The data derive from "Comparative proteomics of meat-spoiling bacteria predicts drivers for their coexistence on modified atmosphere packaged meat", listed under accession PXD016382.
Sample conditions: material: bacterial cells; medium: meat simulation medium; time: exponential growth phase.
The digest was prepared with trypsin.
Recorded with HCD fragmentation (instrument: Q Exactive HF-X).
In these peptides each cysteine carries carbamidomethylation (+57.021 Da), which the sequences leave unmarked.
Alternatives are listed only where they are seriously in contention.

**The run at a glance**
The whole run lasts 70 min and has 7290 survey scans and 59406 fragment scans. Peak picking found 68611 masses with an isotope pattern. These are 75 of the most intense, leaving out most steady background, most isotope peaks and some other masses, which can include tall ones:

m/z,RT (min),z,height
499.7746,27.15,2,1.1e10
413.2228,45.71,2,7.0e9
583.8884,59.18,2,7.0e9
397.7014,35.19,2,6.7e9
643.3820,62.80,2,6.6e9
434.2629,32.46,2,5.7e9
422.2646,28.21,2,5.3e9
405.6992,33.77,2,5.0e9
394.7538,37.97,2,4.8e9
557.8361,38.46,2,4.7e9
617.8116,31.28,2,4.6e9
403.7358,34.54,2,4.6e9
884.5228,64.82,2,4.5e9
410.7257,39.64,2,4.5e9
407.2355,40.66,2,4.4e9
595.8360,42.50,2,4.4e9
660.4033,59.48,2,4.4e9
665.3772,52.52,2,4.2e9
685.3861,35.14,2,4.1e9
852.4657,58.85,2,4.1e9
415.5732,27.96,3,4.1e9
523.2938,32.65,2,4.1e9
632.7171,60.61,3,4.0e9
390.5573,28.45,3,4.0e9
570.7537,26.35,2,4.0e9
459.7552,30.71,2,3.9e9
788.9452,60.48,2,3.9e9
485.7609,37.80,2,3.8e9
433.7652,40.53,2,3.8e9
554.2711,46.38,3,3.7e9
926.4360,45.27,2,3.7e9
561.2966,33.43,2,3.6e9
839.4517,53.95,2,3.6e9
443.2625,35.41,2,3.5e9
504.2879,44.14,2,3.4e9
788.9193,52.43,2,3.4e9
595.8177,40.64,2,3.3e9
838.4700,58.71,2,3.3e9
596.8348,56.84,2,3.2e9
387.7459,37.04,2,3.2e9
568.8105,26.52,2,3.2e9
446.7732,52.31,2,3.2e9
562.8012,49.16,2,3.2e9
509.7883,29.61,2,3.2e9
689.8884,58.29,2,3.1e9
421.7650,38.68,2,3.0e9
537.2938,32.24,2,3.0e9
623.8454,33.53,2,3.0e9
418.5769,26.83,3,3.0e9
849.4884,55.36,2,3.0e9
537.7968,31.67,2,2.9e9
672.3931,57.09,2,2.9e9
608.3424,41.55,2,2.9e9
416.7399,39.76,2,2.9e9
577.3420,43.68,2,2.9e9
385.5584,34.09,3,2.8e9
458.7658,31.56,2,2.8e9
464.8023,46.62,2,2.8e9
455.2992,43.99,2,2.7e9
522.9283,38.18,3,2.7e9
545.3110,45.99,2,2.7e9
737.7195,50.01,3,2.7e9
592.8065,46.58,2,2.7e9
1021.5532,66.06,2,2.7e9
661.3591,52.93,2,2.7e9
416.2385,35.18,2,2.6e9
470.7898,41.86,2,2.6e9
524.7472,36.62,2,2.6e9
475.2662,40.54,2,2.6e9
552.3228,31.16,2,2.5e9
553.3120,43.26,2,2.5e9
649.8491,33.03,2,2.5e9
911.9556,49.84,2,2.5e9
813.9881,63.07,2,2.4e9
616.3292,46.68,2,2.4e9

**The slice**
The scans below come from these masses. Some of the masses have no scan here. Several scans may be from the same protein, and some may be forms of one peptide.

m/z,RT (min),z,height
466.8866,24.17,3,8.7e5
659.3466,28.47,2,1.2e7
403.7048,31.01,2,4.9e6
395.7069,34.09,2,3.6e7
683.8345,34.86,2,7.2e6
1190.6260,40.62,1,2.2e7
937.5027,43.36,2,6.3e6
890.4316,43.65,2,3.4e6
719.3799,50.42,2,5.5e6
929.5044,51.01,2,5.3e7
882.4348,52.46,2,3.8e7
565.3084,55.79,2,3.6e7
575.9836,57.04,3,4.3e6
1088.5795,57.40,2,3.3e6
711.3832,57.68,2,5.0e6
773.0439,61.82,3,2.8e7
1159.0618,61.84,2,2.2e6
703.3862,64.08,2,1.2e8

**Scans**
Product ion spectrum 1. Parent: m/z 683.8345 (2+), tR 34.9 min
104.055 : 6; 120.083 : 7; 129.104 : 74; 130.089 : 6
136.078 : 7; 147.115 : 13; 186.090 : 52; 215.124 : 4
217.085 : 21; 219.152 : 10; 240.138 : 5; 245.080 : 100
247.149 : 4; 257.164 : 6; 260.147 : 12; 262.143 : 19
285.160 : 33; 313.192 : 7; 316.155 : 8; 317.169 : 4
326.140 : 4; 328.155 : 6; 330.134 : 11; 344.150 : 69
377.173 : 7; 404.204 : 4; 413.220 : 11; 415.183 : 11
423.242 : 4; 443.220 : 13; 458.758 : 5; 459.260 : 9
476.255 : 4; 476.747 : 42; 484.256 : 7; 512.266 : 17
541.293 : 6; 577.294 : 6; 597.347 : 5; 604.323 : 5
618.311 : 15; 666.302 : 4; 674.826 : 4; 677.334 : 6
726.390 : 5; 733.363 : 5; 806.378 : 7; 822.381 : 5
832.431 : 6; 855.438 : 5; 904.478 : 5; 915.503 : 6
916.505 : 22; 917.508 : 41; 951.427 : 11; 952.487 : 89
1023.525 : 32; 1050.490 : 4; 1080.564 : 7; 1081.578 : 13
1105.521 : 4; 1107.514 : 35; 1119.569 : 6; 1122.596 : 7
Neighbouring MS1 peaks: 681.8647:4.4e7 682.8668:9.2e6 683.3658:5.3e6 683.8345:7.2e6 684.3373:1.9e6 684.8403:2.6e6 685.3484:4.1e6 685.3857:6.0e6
Best hit: MKGVENMSIDDK, very high, 99%
Protein: Signal recognition particle protein (ffh, A0A1D2K7G6)
What each peak is: 129.104 -> y1-H2O; 1107.514 -> y10; 262.143 -> y2; 618.311 -> y11++; 147.115 -> y1; 260.147 -> b2; 951.427 -> y8; 377.173 -> y3; 130.089 -> y1-NH3; 577.294 -> y5; 104.055 -> Imm-M; 822.381 -> y7; 1105.521 -> b10; 317.169 -> b3; 1050.490 -> y9; 674.826 -> precursor-H2O++
Likely interfering peptide: DEVAPEELAHEK, charge 2, m/z 683.84; its peaks: 245.080 -> b2; 344.150 -> b3; 413.220 -> y3; 484.256 -> y4; 597.347 -> y5; 726.390 -> y6; 855.438 -> y7; 952.487 -> y8; 1023.525 -> y9; 1122.596 -> y10

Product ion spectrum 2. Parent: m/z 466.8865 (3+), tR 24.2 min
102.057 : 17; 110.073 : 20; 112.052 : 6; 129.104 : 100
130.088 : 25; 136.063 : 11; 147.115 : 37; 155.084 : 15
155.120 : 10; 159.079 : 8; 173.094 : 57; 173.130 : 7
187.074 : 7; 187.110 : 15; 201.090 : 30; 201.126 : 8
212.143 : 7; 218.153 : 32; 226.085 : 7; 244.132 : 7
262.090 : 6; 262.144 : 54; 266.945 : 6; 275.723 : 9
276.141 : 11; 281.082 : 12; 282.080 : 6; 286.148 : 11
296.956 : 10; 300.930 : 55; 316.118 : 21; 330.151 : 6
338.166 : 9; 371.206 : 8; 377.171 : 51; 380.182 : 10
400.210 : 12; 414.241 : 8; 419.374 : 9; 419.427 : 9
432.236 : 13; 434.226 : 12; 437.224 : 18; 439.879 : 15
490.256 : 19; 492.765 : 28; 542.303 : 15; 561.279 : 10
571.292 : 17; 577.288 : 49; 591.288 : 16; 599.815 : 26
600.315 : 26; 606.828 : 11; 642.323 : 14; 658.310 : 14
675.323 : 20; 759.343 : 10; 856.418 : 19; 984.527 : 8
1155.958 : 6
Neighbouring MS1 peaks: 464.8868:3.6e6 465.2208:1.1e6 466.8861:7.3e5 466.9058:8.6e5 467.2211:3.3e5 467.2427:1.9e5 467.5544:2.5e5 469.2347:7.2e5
Against scan 1, this peptide measures about 31.98 Da heavier. The peaks in common include that scan's y1, y2, y3 and y5.
Best hit: M(ox)KGVENM(ox)SIDDK, very high, 99%
Protein: Signal recognition particle protein (ffh, A0A1D2K7G6)
What each peak is: 129.104 -> y1-H2O; 262.144 -> y2; 377.171 -> y3; 577.288 -> y5; 147.115 -> y1; 130.088 -> y1-NH3; 675.323 -> b6; 490.256 -> y4; 102.057 -> Imm-E; 432.236 -> b4; 276.141 -> b2; 561.279 -> b5; 338.166 -> b6++; 414.241 -> int KGVE; 244.132 -> y2-H2O; 212.143 -> b2-CH4SO

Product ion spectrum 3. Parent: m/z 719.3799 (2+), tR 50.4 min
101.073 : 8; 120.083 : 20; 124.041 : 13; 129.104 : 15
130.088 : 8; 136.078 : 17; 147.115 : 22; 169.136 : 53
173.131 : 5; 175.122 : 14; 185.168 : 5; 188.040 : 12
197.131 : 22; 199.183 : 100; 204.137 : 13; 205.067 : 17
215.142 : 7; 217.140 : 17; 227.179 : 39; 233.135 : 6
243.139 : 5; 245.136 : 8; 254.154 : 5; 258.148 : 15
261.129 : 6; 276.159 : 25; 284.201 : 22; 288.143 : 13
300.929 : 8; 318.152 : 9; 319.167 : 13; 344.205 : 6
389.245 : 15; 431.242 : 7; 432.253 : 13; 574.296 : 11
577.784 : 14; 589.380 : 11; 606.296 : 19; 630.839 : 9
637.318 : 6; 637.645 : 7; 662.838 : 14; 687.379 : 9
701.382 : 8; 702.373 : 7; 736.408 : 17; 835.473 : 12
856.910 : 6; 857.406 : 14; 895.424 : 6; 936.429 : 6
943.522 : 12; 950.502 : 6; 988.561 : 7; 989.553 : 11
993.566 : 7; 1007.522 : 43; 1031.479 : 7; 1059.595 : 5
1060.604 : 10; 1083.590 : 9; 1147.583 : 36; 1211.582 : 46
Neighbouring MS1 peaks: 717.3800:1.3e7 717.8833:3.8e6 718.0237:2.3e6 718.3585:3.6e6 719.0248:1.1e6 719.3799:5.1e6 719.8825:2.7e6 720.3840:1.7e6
Best hit: ILGM(ox)GDVM(ox)SLIEK, very high, 99%
Protein: Signal recognition particle protein (ffh, A0A1D2K7G6)
What each peak is: 199.183 -> a2; 1211.582 -> y11; 1007.522 -> y9; 227.179 -> b2; 1147.583 -> y11-CH4SO; 276.159 -> y2; 147.115 -> y1; 284.201 -> b3; 606.296 -> y11++; 736.408 -> y6; 205.067 -> int GM(ox); 389.245 -> y3; 129.104 -> y1-H2O; 258.148 -> y2-H2O; 662.838 -> y12++; 577.784 -> y10++; 835.473 -> y7; 943.522 -> y9-CH4SO; 574.296 -> y11-CH4SO++; 630.839 -> y12-CH4SO++; 318.152 -> int LGM(ox); 687.379 -> precursor-CH4SO++; 130.088 -> y1-NH3; 431.242 -> b4; 215.142 -> int IE-CO; 950.502 -> y8; 936.429 -> b9; 243.139 -> int IE

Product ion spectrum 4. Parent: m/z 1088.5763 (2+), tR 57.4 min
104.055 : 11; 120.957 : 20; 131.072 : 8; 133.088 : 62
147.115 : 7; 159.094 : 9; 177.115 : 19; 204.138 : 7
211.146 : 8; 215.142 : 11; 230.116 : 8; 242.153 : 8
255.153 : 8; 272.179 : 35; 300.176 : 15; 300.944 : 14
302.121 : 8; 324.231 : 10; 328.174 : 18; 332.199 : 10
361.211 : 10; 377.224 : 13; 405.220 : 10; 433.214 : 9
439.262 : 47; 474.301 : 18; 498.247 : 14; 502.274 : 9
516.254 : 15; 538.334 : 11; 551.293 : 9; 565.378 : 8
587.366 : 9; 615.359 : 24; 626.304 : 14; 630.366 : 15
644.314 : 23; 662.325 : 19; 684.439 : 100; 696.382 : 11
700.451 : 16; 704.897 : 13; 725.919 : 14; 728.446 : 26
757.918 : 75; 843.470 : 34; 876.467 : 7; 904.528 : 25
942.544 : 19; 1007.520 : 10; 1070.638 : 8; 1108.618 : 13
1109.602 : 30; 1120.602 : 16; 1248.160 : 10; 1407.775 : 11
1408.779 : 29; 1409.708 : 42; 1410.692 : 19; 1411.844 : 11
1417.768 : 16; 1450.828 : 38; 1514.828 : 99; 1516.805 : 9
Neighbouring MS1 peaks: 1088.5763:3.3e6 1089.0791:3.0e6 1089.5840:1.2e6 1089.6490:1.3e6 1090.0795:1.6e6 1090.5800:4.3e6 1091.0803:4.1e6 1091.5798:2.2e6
Best hit: LTMSTQPPTVLMM(ox)VGLQGAGK, high, 90%; or LTMSTQPPTVLM(ox)MVGLQGAGK, very low, 10%
The doubt is over which residue is modified.
Protein: Signal recognition particle protein (ffh, A0A1D2K7G6)
What each peak is (best match): 1514.828 -> y15; 757.918 -> y15++; 1450.828 -> y15-CH4SO; 644.314 -> b6-H2O; 662.325 -> b6; 328.174 -> b3-H2O; 1120.602 -> y11; 1417.768 -> y14; 516.254 -> b5-H2O; 630.366 -> y7; 725.919 -> y15-CH4SO++; 104.055 -> Imm-M; 215.142 -> b2; 332.199 -> y4; 405.220 -> a4; 1007.520 -> y10; 433.214 -> b4; 204.138 -> y2; 147.115 -> y1; 876.467 -> y9

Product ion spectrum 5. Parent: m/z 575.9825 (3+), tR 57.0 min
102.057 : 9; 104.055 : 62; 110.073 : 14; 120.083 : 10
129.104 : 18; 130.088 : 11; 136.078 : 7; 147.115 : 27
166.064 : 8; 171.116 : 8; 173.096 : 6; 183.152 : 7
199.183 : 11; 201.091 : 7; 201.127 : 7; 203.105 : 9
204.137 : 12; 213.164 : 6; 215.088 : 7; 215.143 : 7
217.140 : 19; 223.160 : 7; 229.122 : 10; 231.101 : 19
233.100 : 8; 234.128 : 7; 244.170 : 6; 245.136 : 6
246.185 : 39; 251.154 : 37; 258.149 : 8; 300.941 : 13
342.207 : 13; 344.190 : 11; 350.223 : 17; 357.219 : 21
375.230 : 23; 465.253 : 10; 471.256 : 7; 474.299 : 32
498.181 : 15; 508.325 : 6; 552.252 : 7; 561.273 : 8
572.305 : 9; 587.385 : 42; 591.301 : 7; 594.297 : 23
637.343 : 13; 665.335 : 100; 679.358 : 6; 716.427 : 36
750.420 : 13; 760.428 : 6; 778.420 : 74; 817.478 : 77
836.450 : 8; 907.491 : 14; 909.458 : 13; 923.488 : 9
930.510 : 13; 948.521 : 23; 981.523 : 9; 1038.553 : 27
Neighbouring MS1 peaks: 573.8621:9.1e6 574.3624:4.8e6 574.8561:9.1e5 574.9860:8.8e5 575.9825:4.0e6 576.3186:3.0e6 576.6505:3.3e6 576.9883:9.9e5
Best hit: LHVDEALMTELVEVK, very high, 99%
Protein: Signal recognition particle protein (ffh, A0A1D2K7G6)
What each peak is: 665.335 -> b6; 817.478 -> y7; 778.420 -> b7; 104.055 -> Imm-M; 587.385 -> y5; 246.185 -> y2; 251.154 -> b2; 716.427 -> y6; 474.299 -> y4; 147.115 -> y1; 594.297 -> b5; 948.521 -> y8; 375.230 -> y3; 357.219 -> y3-H2O; 231.101 -> int TE; 217.140 -> int LM-CO; 129.104 -> y1-H2O; 350.223 -> b3; 110.073 -> Imm-H; 909.458 -> b8; 637.343 -> a6; 342.207 -> int ELV; 930.510 -> y8-H2O; 750.420 -> a7; 344.190 -> int TEL; 130.088 -> y1-NH3; 465.253 -> b4; 229.122 -> int VE; 203.105 -> int TE-CO; 102.057 -> Imm-E; 561.273 -> b10-H2O++; 233.100 -> int MT; 201.091 -> int EA; 223.160 -> a2; 201.127 -> int VE-CO; 215.088 -> int MT-H2O; 213.164 -> int LV; 245.136 -> int LM; 173.096 -> int EA-CO

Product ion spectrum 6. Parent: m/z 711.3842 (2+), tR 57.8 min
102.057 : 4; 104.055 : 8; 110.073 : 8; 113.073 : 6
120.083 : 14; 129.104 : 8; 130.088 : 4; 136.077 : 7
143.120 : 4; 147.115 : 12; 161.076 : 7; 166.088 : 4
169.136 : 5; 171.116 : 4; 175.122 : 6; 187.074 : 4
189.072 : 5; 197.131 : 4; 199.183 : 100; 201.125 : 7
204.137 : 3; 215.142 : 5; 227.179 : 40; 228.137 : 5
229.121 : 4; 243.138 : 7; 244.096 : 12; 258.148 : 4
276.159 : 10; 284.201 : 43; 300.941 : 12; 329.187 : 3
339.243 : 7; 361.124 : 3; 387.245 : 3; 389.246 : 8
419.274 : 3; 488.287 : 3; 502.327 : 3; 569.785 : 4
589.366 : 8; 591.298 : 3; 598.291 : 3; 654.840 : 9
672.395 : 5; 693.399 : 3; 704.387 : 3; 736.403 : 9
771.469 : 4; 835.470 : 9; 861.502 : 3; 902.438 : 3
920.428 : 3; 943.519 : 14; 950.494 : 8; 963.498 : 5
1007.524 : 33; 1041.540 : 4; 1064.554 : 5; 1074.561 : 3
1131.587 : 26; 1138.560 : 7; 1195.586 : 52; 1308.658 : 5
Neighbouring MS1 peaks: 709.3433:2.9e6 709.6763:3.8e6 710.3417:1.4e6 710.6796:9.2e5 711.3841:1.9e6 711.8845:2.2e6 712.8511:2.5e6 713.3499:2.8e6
Against scan 3, this peptide measures about 15.99 Da lighter. Shared peaks include that scan's b3, y1, y2, y3, y6, y7, y8 and y9. Moved by the same mass, divided by the ion's charge: scan 3's b9 to 920.428, y10++ to 569.785, y11 to 1195.586, y11++ to 598.291, y12++ to 654.840.
Best hit: ILGMGDVM(ox)SLIEK, very high, 99%
Protein: Signal recognition particle protein (ffh, A0A1D2K7G6)
What each peak is: 199.183 -> a2; 1195.586 -> y11; 284.201 -> b3; 227.179 -> b2; 1007.524 -> y9; 1131.587 -> y11-CH4SO; 943.519 -> y9-CH4SO; 147.115 -> y1; 276.159 -> y2; 736.403 -> y6; 654.840 -> y12++; 835.470 -> y7; 589.366 -> y5; 389.246 -> y3; 950.494 -> y8; 104.055 -> Imm-M; 129.104 -> y1-H2O; 201.125 -> int SL; 1138.560 -> y10; 161.076 -> int GM-CO; 243.138 -> int IE; 189.072 -> int GM; 215.142 -> int IE-CO; 1308.658 -> y12; 258.148 -> y2-H2O; 771.469 -> y7-CH4SO; 569.785 -> y10++; 171.116 -> int LG; 102.057 -> Imm-E; 143.120 -> int LG-CO; 130.088 -> y1-NH3; 361.124 -> int GMGD; 902.438 -> b9-H2O; 598.291 -> y11++; 920.428 -> b9; 502.327 -> y4; 1074.561 -> y10-CH4SO

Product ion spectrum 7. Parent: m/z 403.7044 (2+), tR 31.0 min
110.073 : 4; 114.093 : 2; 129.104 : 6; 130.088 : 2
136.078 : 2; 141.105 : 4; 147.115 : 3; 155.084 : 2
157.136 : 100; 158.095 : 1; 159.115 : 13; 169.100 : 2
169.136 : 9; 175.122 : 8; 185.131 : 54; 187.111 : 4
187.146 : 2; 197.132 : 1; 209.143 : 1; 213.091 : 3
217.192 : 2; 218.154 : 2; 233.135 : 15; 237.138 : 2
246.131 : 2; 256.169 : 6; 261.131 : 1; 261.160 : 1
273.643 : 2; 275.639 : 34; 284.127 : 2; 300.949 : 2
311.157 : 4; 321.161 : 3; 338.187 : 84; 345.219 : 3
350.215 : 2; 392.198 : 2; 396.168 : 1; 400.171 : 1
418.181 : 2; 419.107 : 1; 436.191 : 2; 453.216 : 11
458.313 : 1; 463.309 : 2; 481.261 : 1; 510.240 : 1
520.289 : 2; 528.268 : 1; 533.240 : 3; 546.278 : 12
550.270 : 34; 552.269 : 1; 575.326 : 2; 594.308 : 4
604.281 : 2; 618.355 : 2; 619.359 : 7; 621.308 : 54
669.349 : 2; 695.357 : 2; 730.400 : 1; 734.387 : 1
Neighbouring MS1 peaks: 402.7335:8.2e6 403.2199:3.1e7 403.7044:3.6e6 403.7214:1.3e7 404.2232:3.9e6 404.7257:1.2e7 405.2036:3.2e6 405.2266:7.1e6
Best hit: M(ox)IPGMNK, high, 90%
Protein: Signal recognition particle protein (ffh, A0A1D2K7G6)
What each peak is: 233.135 -> a2; 546.278 -> y5; 129.104 -> y1-H2O; 147.115 -> y1; 130.088 -> y1-NH3; 273.643 -> y5++; 392.198 -> y3; 197.132 -> b2-CH4SO; 261.131 -> b2; 261.160 -> y2

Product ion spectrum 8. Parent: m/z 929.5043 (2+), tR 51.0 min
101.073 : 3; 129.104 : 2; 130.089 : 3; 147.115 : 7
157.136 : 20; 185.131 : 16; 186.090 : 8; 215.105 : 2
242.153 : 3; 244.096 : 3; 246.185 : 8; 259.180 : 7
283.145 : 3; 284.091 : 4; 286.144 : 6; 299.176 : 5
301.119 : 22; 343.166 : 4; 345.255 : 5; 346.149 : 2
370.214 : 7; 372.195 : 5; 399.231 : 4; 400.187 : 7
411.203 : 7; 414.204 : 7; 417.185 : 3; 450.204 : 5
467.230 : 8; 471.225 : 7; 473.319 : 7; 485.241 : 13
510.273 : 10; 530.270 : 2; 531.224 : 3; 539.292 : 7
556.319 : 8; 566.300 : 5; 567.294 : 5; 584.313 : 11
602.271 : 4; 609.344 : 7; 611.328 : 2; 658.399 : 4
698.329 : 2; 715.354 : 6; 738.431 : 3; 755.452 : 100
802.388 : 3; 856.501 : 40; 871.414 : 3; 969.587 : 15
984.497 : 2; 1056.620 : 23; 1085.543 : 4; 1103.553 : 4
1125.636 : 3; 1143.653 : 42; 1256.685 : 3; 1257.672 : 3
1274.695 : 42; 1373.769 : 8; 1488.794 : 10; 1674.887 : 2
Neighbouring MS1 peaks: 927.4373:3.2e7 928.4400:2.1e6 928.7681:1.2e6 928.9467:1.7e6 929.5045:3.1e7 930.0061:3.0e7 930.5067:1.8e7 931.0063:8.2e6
Best hit: AIGQDVMSSLTPGQQVVK, very high, 99%
Protein: Signal recognition particle protein (ffh, A0A1D2K7G6)
What each peak is: 755.452 -> y7; 1274.695 -> y12; 1143.653 -> y11; 856.501 -> y8; 1056.620 -> y10; 301.119 -> int GQD; 157.136 -> a2; 185.131 -> b2; 969.587 -> y9; 485.241 -> b5; 584.313 -> b6; 510.273 -> int PGQQV; 1488.794 -> y14; 1373.769 -> y13; 246.185 -> y2; 186.090 -> int GQ; 556.319 -> a6; 467.230 -> b5-H2O; 609.344 -> int PGQQVV; 473.319 -> y4; 400.187 -> int GQDV; 147.115 -> y1; 370.214 -> b4; 411.203 -> int PGQQ; 414.204 -> int IGQD; 715.354 -> b7; 345.255 -> y3; 566.300 -> b6-H2O; 299.176 -> int IGQ; 399.231 -> int SLTP; 1085.543 -> b11-H2O; 658.399 -> y6; 343.166 -> int QDV; 1103.553 -> b11; 283.145 -> int PGQ; 242.153 -> b3; 802.388 -> b8; 738.431 -> y7-NH3; 244.096 -> int QD; 871.414 -> b9-H2O; 130.089 -> y1-NH3; 1256.685 -> y12-H2O; 1257.672 -> y12-NH3; 1125.636 -> y11-H2O; 101.073 -> Imm-Q; 346.149 -> int DVM; 698.329 -> b7-NH3; 984.497 -> b10-H2O; 129.104 -> y1-H2O; 215.105 -> int DV

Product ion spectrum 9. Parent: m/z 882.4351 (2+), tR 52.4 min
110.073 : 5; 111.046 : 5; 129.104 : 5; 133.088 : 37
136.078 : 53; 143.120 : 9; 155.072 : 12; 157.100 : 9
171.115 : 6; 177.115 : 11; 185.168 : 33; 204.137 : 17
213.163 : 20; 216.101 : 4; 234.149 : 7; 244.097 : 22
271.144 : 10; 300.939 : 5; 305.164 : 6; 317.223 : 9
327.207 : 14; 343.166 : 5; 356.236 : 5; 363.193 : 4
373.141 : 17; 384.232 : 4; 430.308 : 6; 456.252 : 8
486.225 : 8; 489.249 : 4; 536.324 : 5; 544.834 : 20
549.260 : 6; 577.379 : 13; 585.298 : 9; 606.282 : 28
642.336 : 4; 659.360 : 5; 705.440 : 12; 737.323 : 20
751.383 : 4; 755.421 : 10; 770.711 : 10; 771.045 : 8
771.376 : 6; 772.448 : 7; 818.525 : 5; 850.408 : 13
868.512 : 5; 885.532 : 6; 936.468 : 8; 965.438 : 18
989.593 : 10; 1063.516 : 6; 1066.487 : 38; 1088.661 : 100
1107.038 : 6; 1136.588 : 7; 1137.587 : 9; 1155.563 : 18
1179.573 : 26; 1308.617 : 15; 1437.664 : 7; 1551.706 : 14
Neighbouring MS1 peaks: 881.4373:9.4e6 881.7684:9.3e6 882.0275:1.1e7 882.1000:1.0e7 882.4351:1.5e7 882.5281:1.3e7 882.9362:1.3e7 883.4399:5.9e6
Best hit: IVNEELTDLMGGEESK, very high, 99%
Protein: Signal recognition particle protein (ffh, A0A1D2K7G6)
What each peak is: 1066.487 -> y10; 185.168 -> a2; 606.282 -> y6; 1179.573 -> y11; 244.097 -> int GGE; 213.163 -> b2; 737.323 -> y7; 965.438 -> y9; 373.141 -> int NEE; 1308.617 -> y12; 327.207 -> b3; 1551.706 -> y14; 850.408 -> y8; 585.298 -> b5; 486.225 -> int NEEL; 456.252 -> b4; 234.149 -> y2; 1437.664 -> y13; 549.260 -> y5; 343.166 -> int VNE; 129.104 -> y1-H2O; 363.193 -> y3
Likely interfering peptide: GIYPSSANYSTDLHSLGQYVQEGR, charge 3, m/z 881.43; its peaks: 171.115 -> b2; 489.249 -> y4; 751.383 -> y6; 936.468 -> y8; 1136.588 -> y10

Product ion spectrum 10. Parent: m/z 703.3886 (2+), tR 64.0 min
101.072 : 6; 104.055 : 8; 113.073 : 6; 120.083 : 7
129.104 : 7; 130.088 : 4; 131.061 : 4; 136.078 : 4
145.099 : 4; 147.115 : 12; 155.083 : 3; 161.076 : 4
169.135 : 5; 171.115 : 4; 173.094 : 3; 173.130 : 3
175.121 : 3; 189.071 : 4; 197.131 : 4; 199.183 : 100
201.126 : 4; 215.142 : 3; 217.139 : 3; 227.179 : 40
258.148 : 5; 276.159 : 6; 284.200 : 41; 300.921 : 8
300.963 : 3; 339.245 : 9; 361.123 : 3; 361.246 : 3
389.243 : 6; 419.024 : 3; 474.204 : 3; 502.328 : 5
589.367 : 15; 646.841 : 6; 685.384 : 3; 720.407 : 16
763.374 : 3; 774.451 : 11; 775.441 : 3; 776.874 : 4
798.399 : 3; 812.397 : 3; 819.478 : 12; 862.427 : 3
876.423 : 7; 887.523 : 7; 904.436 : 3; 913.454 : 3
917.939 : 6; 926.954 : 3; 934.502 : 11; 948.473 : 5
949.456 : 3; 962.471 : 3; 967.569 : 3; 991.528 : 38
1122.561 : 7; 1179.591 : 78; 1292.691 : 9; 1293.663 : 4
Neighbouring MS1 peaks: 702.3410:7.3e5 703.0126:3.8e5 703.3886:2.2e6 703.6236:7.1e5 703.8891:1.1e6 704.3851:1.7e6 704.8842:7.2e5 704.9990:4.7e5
Relative to scan 6, this peptide measures about 15.99 Da lighter. Shared peaks include scan 6's b2, b3, y1, y2, y3, y4 and y5. Moved by the same mass: scan 6's b9 to 904.436, y6 to 720.407, y7 to 819.478, y8 to 934.502, y9 to 991.528.
Best hit: ILGMGDVMSLIEK, very high, 99%
Protein: Signal recognition particle protein (ffh, A0A1D2K7G6)
What each peak is: 199.183 -> a2; 1179.591 -> y11; 284.200 -> b3; 227.179 -> b2; 991.528 -> y9; 720.407 -> y6; 589.367 -> y5; 147.115 -> y1; 819.478 -> y7; 934.502 -> y8; 1292.691 -> y12; 104.055 -> Imm-M; 1122.561 -> y10; 129.104 -> y1-H2O; 276.159 -> y2; 389.243 -> y3; 646.841 -> y12++; 502.328 -> y4; 258.148 -> y2-H2O; 161.076 -> int GM-CO; 171.115 -> int LG; 189.071 -> int GM; 130.088 -> y1-NH3; 201.126 -> int SL; 173.130 -> int SL-CO; 361.123 -> int GMGD; 904.436 -> b9

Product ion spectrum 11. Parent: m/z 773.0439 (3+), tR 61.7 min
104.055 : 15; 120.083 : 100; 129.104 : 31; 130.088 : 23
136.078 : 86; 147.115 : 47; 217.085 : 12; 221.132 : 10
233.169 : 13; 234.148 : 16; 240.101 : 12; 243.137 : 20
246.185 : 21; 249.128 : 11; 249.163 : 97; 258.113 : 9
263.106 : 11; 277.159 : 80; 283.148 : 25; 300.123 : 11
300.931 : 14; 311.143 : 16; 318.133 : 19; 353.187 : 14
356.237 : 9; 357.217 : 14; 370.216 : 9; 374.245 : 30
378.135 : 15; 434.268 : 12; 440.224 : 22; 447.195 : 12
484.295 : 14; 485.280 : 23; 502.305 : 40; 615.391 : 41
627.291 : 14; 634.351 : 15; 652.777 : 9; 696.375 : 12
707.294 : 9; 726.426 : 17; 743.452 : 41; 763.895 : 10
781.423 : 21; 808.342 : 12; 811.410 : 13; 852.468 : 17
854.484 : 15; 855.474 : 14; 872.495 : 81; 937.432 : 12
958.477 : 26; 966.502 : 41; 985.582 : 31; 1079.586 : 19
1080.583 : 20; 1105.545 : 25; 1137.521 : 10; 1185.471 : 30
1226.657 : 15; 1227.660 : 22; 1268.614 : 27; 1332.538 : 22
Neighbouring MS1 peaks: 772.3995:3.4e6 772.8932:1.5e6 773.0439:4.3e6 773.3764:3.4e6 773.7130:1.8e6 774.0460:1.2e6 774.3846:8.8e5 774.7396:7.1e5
Best hit: MKDNSMTFDDFLEQLQQVK, very high, 99%
Protein: Signal recognition particle protein (ffh, A0A1D2K7G6)
What each peak is: 120.083 -> Imm-F; 872.495 -> y7; 147.115 -> y1; 743.452 -> y6; 615.391 -> y5; 502.305 -> y4; 129.104 -> y1-H2O; 985.582 -> y8; 1185.471 -> b10; 374.245 -> y3; 485.280 -> y4-NH3; 130.088 -> y1-NH3; 1332.538 -> b11; 246.185 -> y2; 243.137 -> int LE; 726.426 -> y6-NH3; 378.135 -> int FDD; 854.484 -> y7-H2O; 104.055 -> Imm-M; 855.474 -> y7-NH3; 484.295 -> y4-H2O; 357.217 -> y3-NH3; 240.101 -> int EQ-H2O; 808.342 -> b7; 249.128 -> int TF; 263.106 -> int FD; 221.132 -> int TF-CO; 258.113 -> int EQ; 707.294 -> b6; 370.216 -> int QLQ; 356.237 -> y3-H2O

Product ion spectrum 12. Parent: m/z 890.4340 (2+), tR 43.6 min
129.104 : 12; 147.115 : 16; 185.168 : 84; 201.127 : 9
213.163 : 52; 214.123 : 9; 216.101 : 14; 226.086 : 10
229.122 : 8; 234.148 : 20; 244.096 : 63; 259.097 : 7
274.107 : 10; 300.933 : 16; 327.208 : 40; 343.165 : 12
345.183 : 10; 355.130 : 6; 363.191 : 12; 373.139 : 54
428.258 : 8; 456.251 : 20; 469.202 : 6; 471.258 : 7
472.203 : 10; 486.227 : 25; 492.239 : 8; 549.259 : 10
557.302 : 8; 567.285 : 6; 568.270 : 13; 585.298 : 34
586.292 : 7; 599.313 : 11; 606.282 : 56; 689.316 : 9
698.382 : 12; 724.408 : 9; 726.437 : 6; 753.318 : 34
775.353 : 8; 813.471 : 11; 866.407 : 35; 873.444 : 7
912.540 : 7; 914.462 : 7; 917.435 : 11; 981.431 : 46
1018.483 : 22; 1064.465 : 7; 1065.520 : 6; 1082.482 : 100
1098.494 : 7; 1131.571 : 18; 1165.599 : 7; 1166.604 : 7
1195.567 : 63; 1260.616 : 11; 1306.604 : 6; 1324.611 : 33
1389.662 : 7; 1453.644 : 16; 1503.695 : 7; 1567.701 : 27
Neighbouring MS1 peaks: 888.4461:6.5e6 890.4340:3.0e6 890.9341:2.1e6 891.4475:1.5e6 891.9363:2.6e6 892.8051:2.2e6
Compared with scan 9, the neutral mass is about 16.00 Da heavier. Recurring here: scan 9's b2, b3, b4, b5, y2, y3, y5 and y6. Moved by the same mass: scan 9's y7 to 753.318, y8 to 866.407, y9 to 981.431, y10 to 1082.482, y11 to 1195.567.
Best hit: IVNEELTDLM(ox)GGEESK, very high, 99%
Protein: Signal recognition particle protein (ffh, A0A1D2K7G6)
What each peak is: 1082.482 -> y10; 185.168 -> a2; 244.096 -> int NE; 1195.567 -> y11; 606.282 -> y6; 373.139 -> int NEE; 213.163 -> b2; 981.431 -> y9; 327.208 -> b3; 866.407 -> y8; 753.318 -> y7; 585.298 -> b5; 1324.611 -> y12; 1567.701 -> y14; 486.227 -> int NEEL; 1018.483 -> y10-CH4SO; 234.148 -> y2; 456.251 -> b4; 1131.571 -> y11-CH4SO; 1453.644 -> y13; 147.115 -> y1; 216.101 -> int NE-CO; 568.270 -> b5-NH3; 343.165 -> int VNE; 698.382 -> b6; 363.191 -> y3; 129.104 -> y1-H2O; 917.435 -> y9-CH4SO; 1260.616 -> y12-CH4SO; 226.086 -> int NE-H2O; 345.183 -> y3-H2O; 549.259 -> y5; 689.316 -> y7-CH4SO; 214.123 -> int VN; 201.127 -> int DL-CO; 492.239 -> y4; 557.302 -> a5; 428.258 -> a4; 229.122 -> int DL; 775.353 -> y14-H2O++; 259.097 -> int EE; 1389.662 -> y13-CH4SO; 1503.695 -> y14-CH4SO; 1064.465 -> y10-H2O; 914.462 -> b8; 567.285 -> b5-H2O; 355.130 -> int NEE-H2O; 1306.604 -> y12-H2O

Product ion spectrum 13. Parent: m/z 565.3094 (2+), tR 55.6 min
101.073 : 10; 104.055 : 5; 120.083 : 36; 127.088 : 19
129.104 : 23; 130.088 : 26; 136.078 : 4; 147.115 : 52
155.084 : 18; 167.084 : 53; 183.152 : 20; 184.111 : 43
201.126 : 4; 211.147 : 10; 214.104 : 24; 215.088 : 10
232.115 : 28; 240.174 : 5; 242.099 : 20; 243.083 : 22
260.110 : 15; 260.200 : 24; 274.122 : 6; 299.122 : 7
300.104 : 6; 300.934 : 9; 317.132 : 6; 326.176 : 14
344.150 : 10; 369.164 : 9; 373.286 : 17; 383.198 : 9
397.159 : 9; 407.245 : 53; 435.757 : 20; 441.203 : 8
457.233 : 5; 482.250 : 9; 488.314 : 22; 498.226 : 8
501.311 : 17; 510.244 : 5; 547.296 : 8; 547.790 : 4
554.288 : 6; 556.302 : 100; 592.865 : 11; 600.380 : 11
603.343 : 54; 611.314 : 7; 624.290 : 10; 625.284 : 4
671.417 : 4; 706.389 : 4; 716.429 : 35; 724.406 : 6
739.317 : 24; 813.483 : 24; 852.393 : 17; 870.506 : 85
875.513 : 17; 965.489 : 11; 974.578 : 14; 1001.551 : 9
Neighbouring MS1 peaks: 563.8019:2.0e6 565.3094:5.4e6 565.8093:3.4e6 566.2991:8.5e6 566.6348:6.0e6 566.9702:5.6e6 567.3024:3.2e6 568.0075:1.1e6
Best hit: QMGPLDDLLK, very high, 99%
Protein: Signal recognition particle protein (ffh, A0A1D2K7G6)
What each peak is: 556.302 -> precursor-H2O++; 870.506 -> y8; 603.343 -> y5; 407.245 -> y7++; 147.115 -> y1; 716.429 -> y6; 232.115 -> a2; 130.088 -> y1-NH3; 739.317 -> b7-H2O; 260.200 -> y2; 813.483 -> y7; 129.104 -> y1-H2O; 243.083 -> b2-NH3; 488.314 -> y4; 183.152 -> int PL-CO; 435.757 -> y8++; 242.099 -> b2-H2O; 127.088 -> int GP-CO; 155.084 -> int GP; 373.286 -> y3; 260.110 -> b2; 326.176 -> int PLD; 965.489 -> b9-H2O; 211.147 -> int PL; 344.150 -> int LDD; 624.290 -> b6-H2O; 101.073 -> a1; 383.198 -> int GPLD; 1001.551 -> y9; 397.159 -> b4-NH3; 441.203 -> int PLDD; 299.122 -> b3-H2O; 317.132 -> b3; 554.288 -> int PLDDL; 300.104 -> b3-NH3; 510.244 -> b5-NH3; 104.055 -> Imm-M; 457.233 -> int LDDL

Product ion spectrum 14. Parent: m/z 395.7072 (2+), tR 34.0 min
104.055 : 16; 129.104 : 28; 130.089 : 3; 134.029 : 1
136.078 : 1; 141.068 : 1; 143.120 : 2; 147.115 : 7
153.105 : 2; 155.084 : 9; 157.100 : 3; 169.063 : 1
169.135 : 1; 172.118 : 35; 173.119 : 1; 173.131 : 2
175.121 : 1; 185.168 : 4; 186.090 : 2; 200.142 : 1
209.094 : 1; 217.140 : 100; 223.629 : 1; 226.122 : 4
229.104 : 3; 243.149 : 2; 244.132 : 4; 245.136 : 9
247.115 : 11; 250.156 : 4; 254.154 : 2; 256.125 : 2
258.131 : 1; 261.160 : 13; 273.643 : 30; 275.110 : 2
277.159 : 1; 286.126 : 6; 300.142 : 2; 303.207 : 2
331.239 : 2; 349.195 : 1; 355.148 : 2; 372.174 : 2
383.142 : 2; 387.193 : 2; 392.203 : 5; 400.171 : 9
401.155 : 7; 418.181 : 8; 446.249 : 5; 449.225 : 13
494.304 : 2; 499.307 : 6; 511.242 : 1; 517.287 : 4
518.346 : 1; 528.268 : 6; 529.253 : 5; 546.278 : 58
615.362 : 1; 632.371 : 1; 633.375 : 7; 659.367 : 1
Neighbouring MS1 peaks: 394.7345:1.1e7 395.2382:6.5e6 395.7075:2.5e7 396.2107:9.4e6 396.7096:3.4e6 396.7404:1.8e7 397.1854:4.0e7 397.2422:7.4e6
Against scan 7, the neutral mass is about 15.99 Da lighter. Shared peaks include scan 7's y1, y2, y3, y5 and y5++. Shifted by that mass: scan 7's b2 to 245.136.
Best hit: MIPGMNK, very high, 99%
Protein: Signal recognition particle protein (ffh, A0A1D2K7G6)
What each peak is: 217.140 -> a2; 546.278 -> y5; 273.643 -> y5++; 129.104 -> y1-H2O; 104.055 -> Imm-M; 261.160 -> y2; 449.225 -> y4; 155.084 -> int PG; 400.171 -> int PGMN; 245.136 -> b2; 147.115 -> y1; 286.126 -> int PGM; 392.203 -> y3; 529.253 -> y5-NH3; 244.132 -> y2-NH3; 130.089 -> y1-NH3; 387.193 -> precursor-NH3++; 243.149 -> y2-H2O; 659.367 -> y6

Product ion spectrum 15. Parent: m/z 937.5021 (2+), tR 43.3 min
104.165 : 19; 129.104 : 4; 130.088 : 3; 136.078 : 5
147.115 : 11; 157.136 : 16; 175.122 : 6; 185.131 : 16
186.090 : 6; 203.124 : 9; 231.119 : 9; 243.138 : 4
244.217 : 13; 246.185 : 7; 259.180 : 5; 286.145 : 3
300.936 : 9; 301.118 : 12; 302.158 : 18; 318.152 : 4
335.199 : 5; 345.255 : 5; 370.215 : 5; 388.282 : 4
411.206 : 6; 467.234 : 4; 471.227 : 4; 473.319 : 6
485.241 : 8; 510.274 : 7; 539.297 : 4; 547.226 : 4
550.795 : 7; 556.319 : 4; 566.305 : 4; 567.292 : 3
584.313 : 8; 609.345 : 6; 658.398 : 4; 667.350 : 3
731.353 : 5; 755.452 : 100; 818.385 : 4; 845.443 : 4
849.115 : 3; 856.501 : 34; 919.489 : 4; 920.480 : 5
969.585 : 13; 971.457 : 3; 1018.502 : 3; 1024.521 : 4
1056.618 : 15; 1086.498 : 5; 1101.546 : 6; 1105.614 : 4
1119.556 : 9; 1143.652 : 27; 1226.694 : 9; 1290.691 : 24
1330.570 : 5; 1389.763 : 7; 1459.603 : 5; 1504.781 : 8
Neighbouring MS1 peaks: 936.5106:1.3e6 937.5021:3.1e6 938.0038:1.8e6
Compared with scan 8, this peptide measures about 16.00 Da heavier. Recurring here: scan 8's y3, y4, y6, y7, y8, y9, y10 and y11. Moved by the same mass: that scan's b7 to 731.353, b8 to 818.385, b11 to 1119.556, y12 to 1290.691, y13 to 1389.763.
Best hit: AIGQDVM(ox)SSLTPGQQVVK, very high, 99%
Protein: Signal recognition particle protein (ffh, A0A1D2K7G6)
What each peak is: 755.452 -> y7; 856.501 -> y8; 1143.652 -> y11; 1290.691 -> y12; 185.131 -> b2; 157.136 -> a2; 1056.618 -> y10; 969.585 -> y9; 301.118 -> int GQD; 147.115 -> y1; 1119.556 -> b11; 1226.694 -> y12-CH4SO; 485.241 -> b5; 584.313 -> b6; 1504.781 -> y14; 246.185 -> y2; 510.274 -> int PGQQV; 1389.763 -> y13; 473.319 -> y4; 1101.546 -> b11-H2O; 186.090 -> int GQ; 609.345 -> int PGQQVV; 411.206 -> int PGQQ; 345.255 -> y3; 731.353 -> b7; 370.215 -> b4; 556.319 -> a6; 467.234 -> b5-H2O; 818.385 -> b8; 566.305 -> b6-H2O; 129.104 -> y1-H2O; 845.443 -> y16++; 658.398 -> y6; 1018.502 -> b10; 130.088 -> y1-NH3; 567.292 -> b6-NH3; 667.350 -> b7-CH4SO

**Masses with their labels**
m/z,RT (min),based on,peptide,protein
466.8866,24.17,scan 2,M(ox)KGVENM(ox)SIDDK,ffh
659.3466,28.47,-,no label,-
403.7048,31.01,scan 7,M(ox)IPGMNK,ffh
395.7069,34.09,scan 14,MIPGMNK,ffh
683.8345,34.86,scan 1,MKGVENMSIDDK,ffh
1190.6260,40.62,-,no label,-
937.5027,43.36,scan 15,AIGQDVM(ox)SSLTPGQQVVK,ffh
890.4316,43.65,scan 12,IVNEELTDLM(ox)GGEESK,ffh
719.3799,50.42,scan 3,ILGM(ox)GDVM(ox)SLIEK,ffh
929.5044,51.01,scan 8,AIGQDVMSSLTPGQQVVK,ffh
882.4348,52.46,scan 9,IVNEELTDLMGGEESK,ffh
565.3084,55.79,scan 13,QMGPLDDLLK,ffh
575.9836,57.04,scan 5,LHVDEALMTELVEVK,ffh
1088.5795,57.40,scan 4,LTMSTQPPTVLMM(ox)VGLQGAGK (site uncertain),ffh
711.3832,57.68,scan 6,ILGMGDVM(ox)SLIEK,ffh
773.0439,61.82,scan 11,MKDNSMTFDDFLEQLQQVK,ffh
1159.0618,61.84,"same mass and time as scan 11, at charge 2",MKDNSMTFDDFLEQLQQVK,ffh
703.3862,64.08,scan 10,ILGMGDVMSLIEK,ffh

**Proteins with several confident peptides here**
- Scans 1, 2, 3, 4, 5, 6, 7, 8, 9, 10, 11, 12, 13, 14 and 15: 9 peptides of Signal recognition particle protein (ffh, A0A1D2K7G6). These scans cover residues 60-114, 196-210, 295-307 and 324-371 of its 454 residues.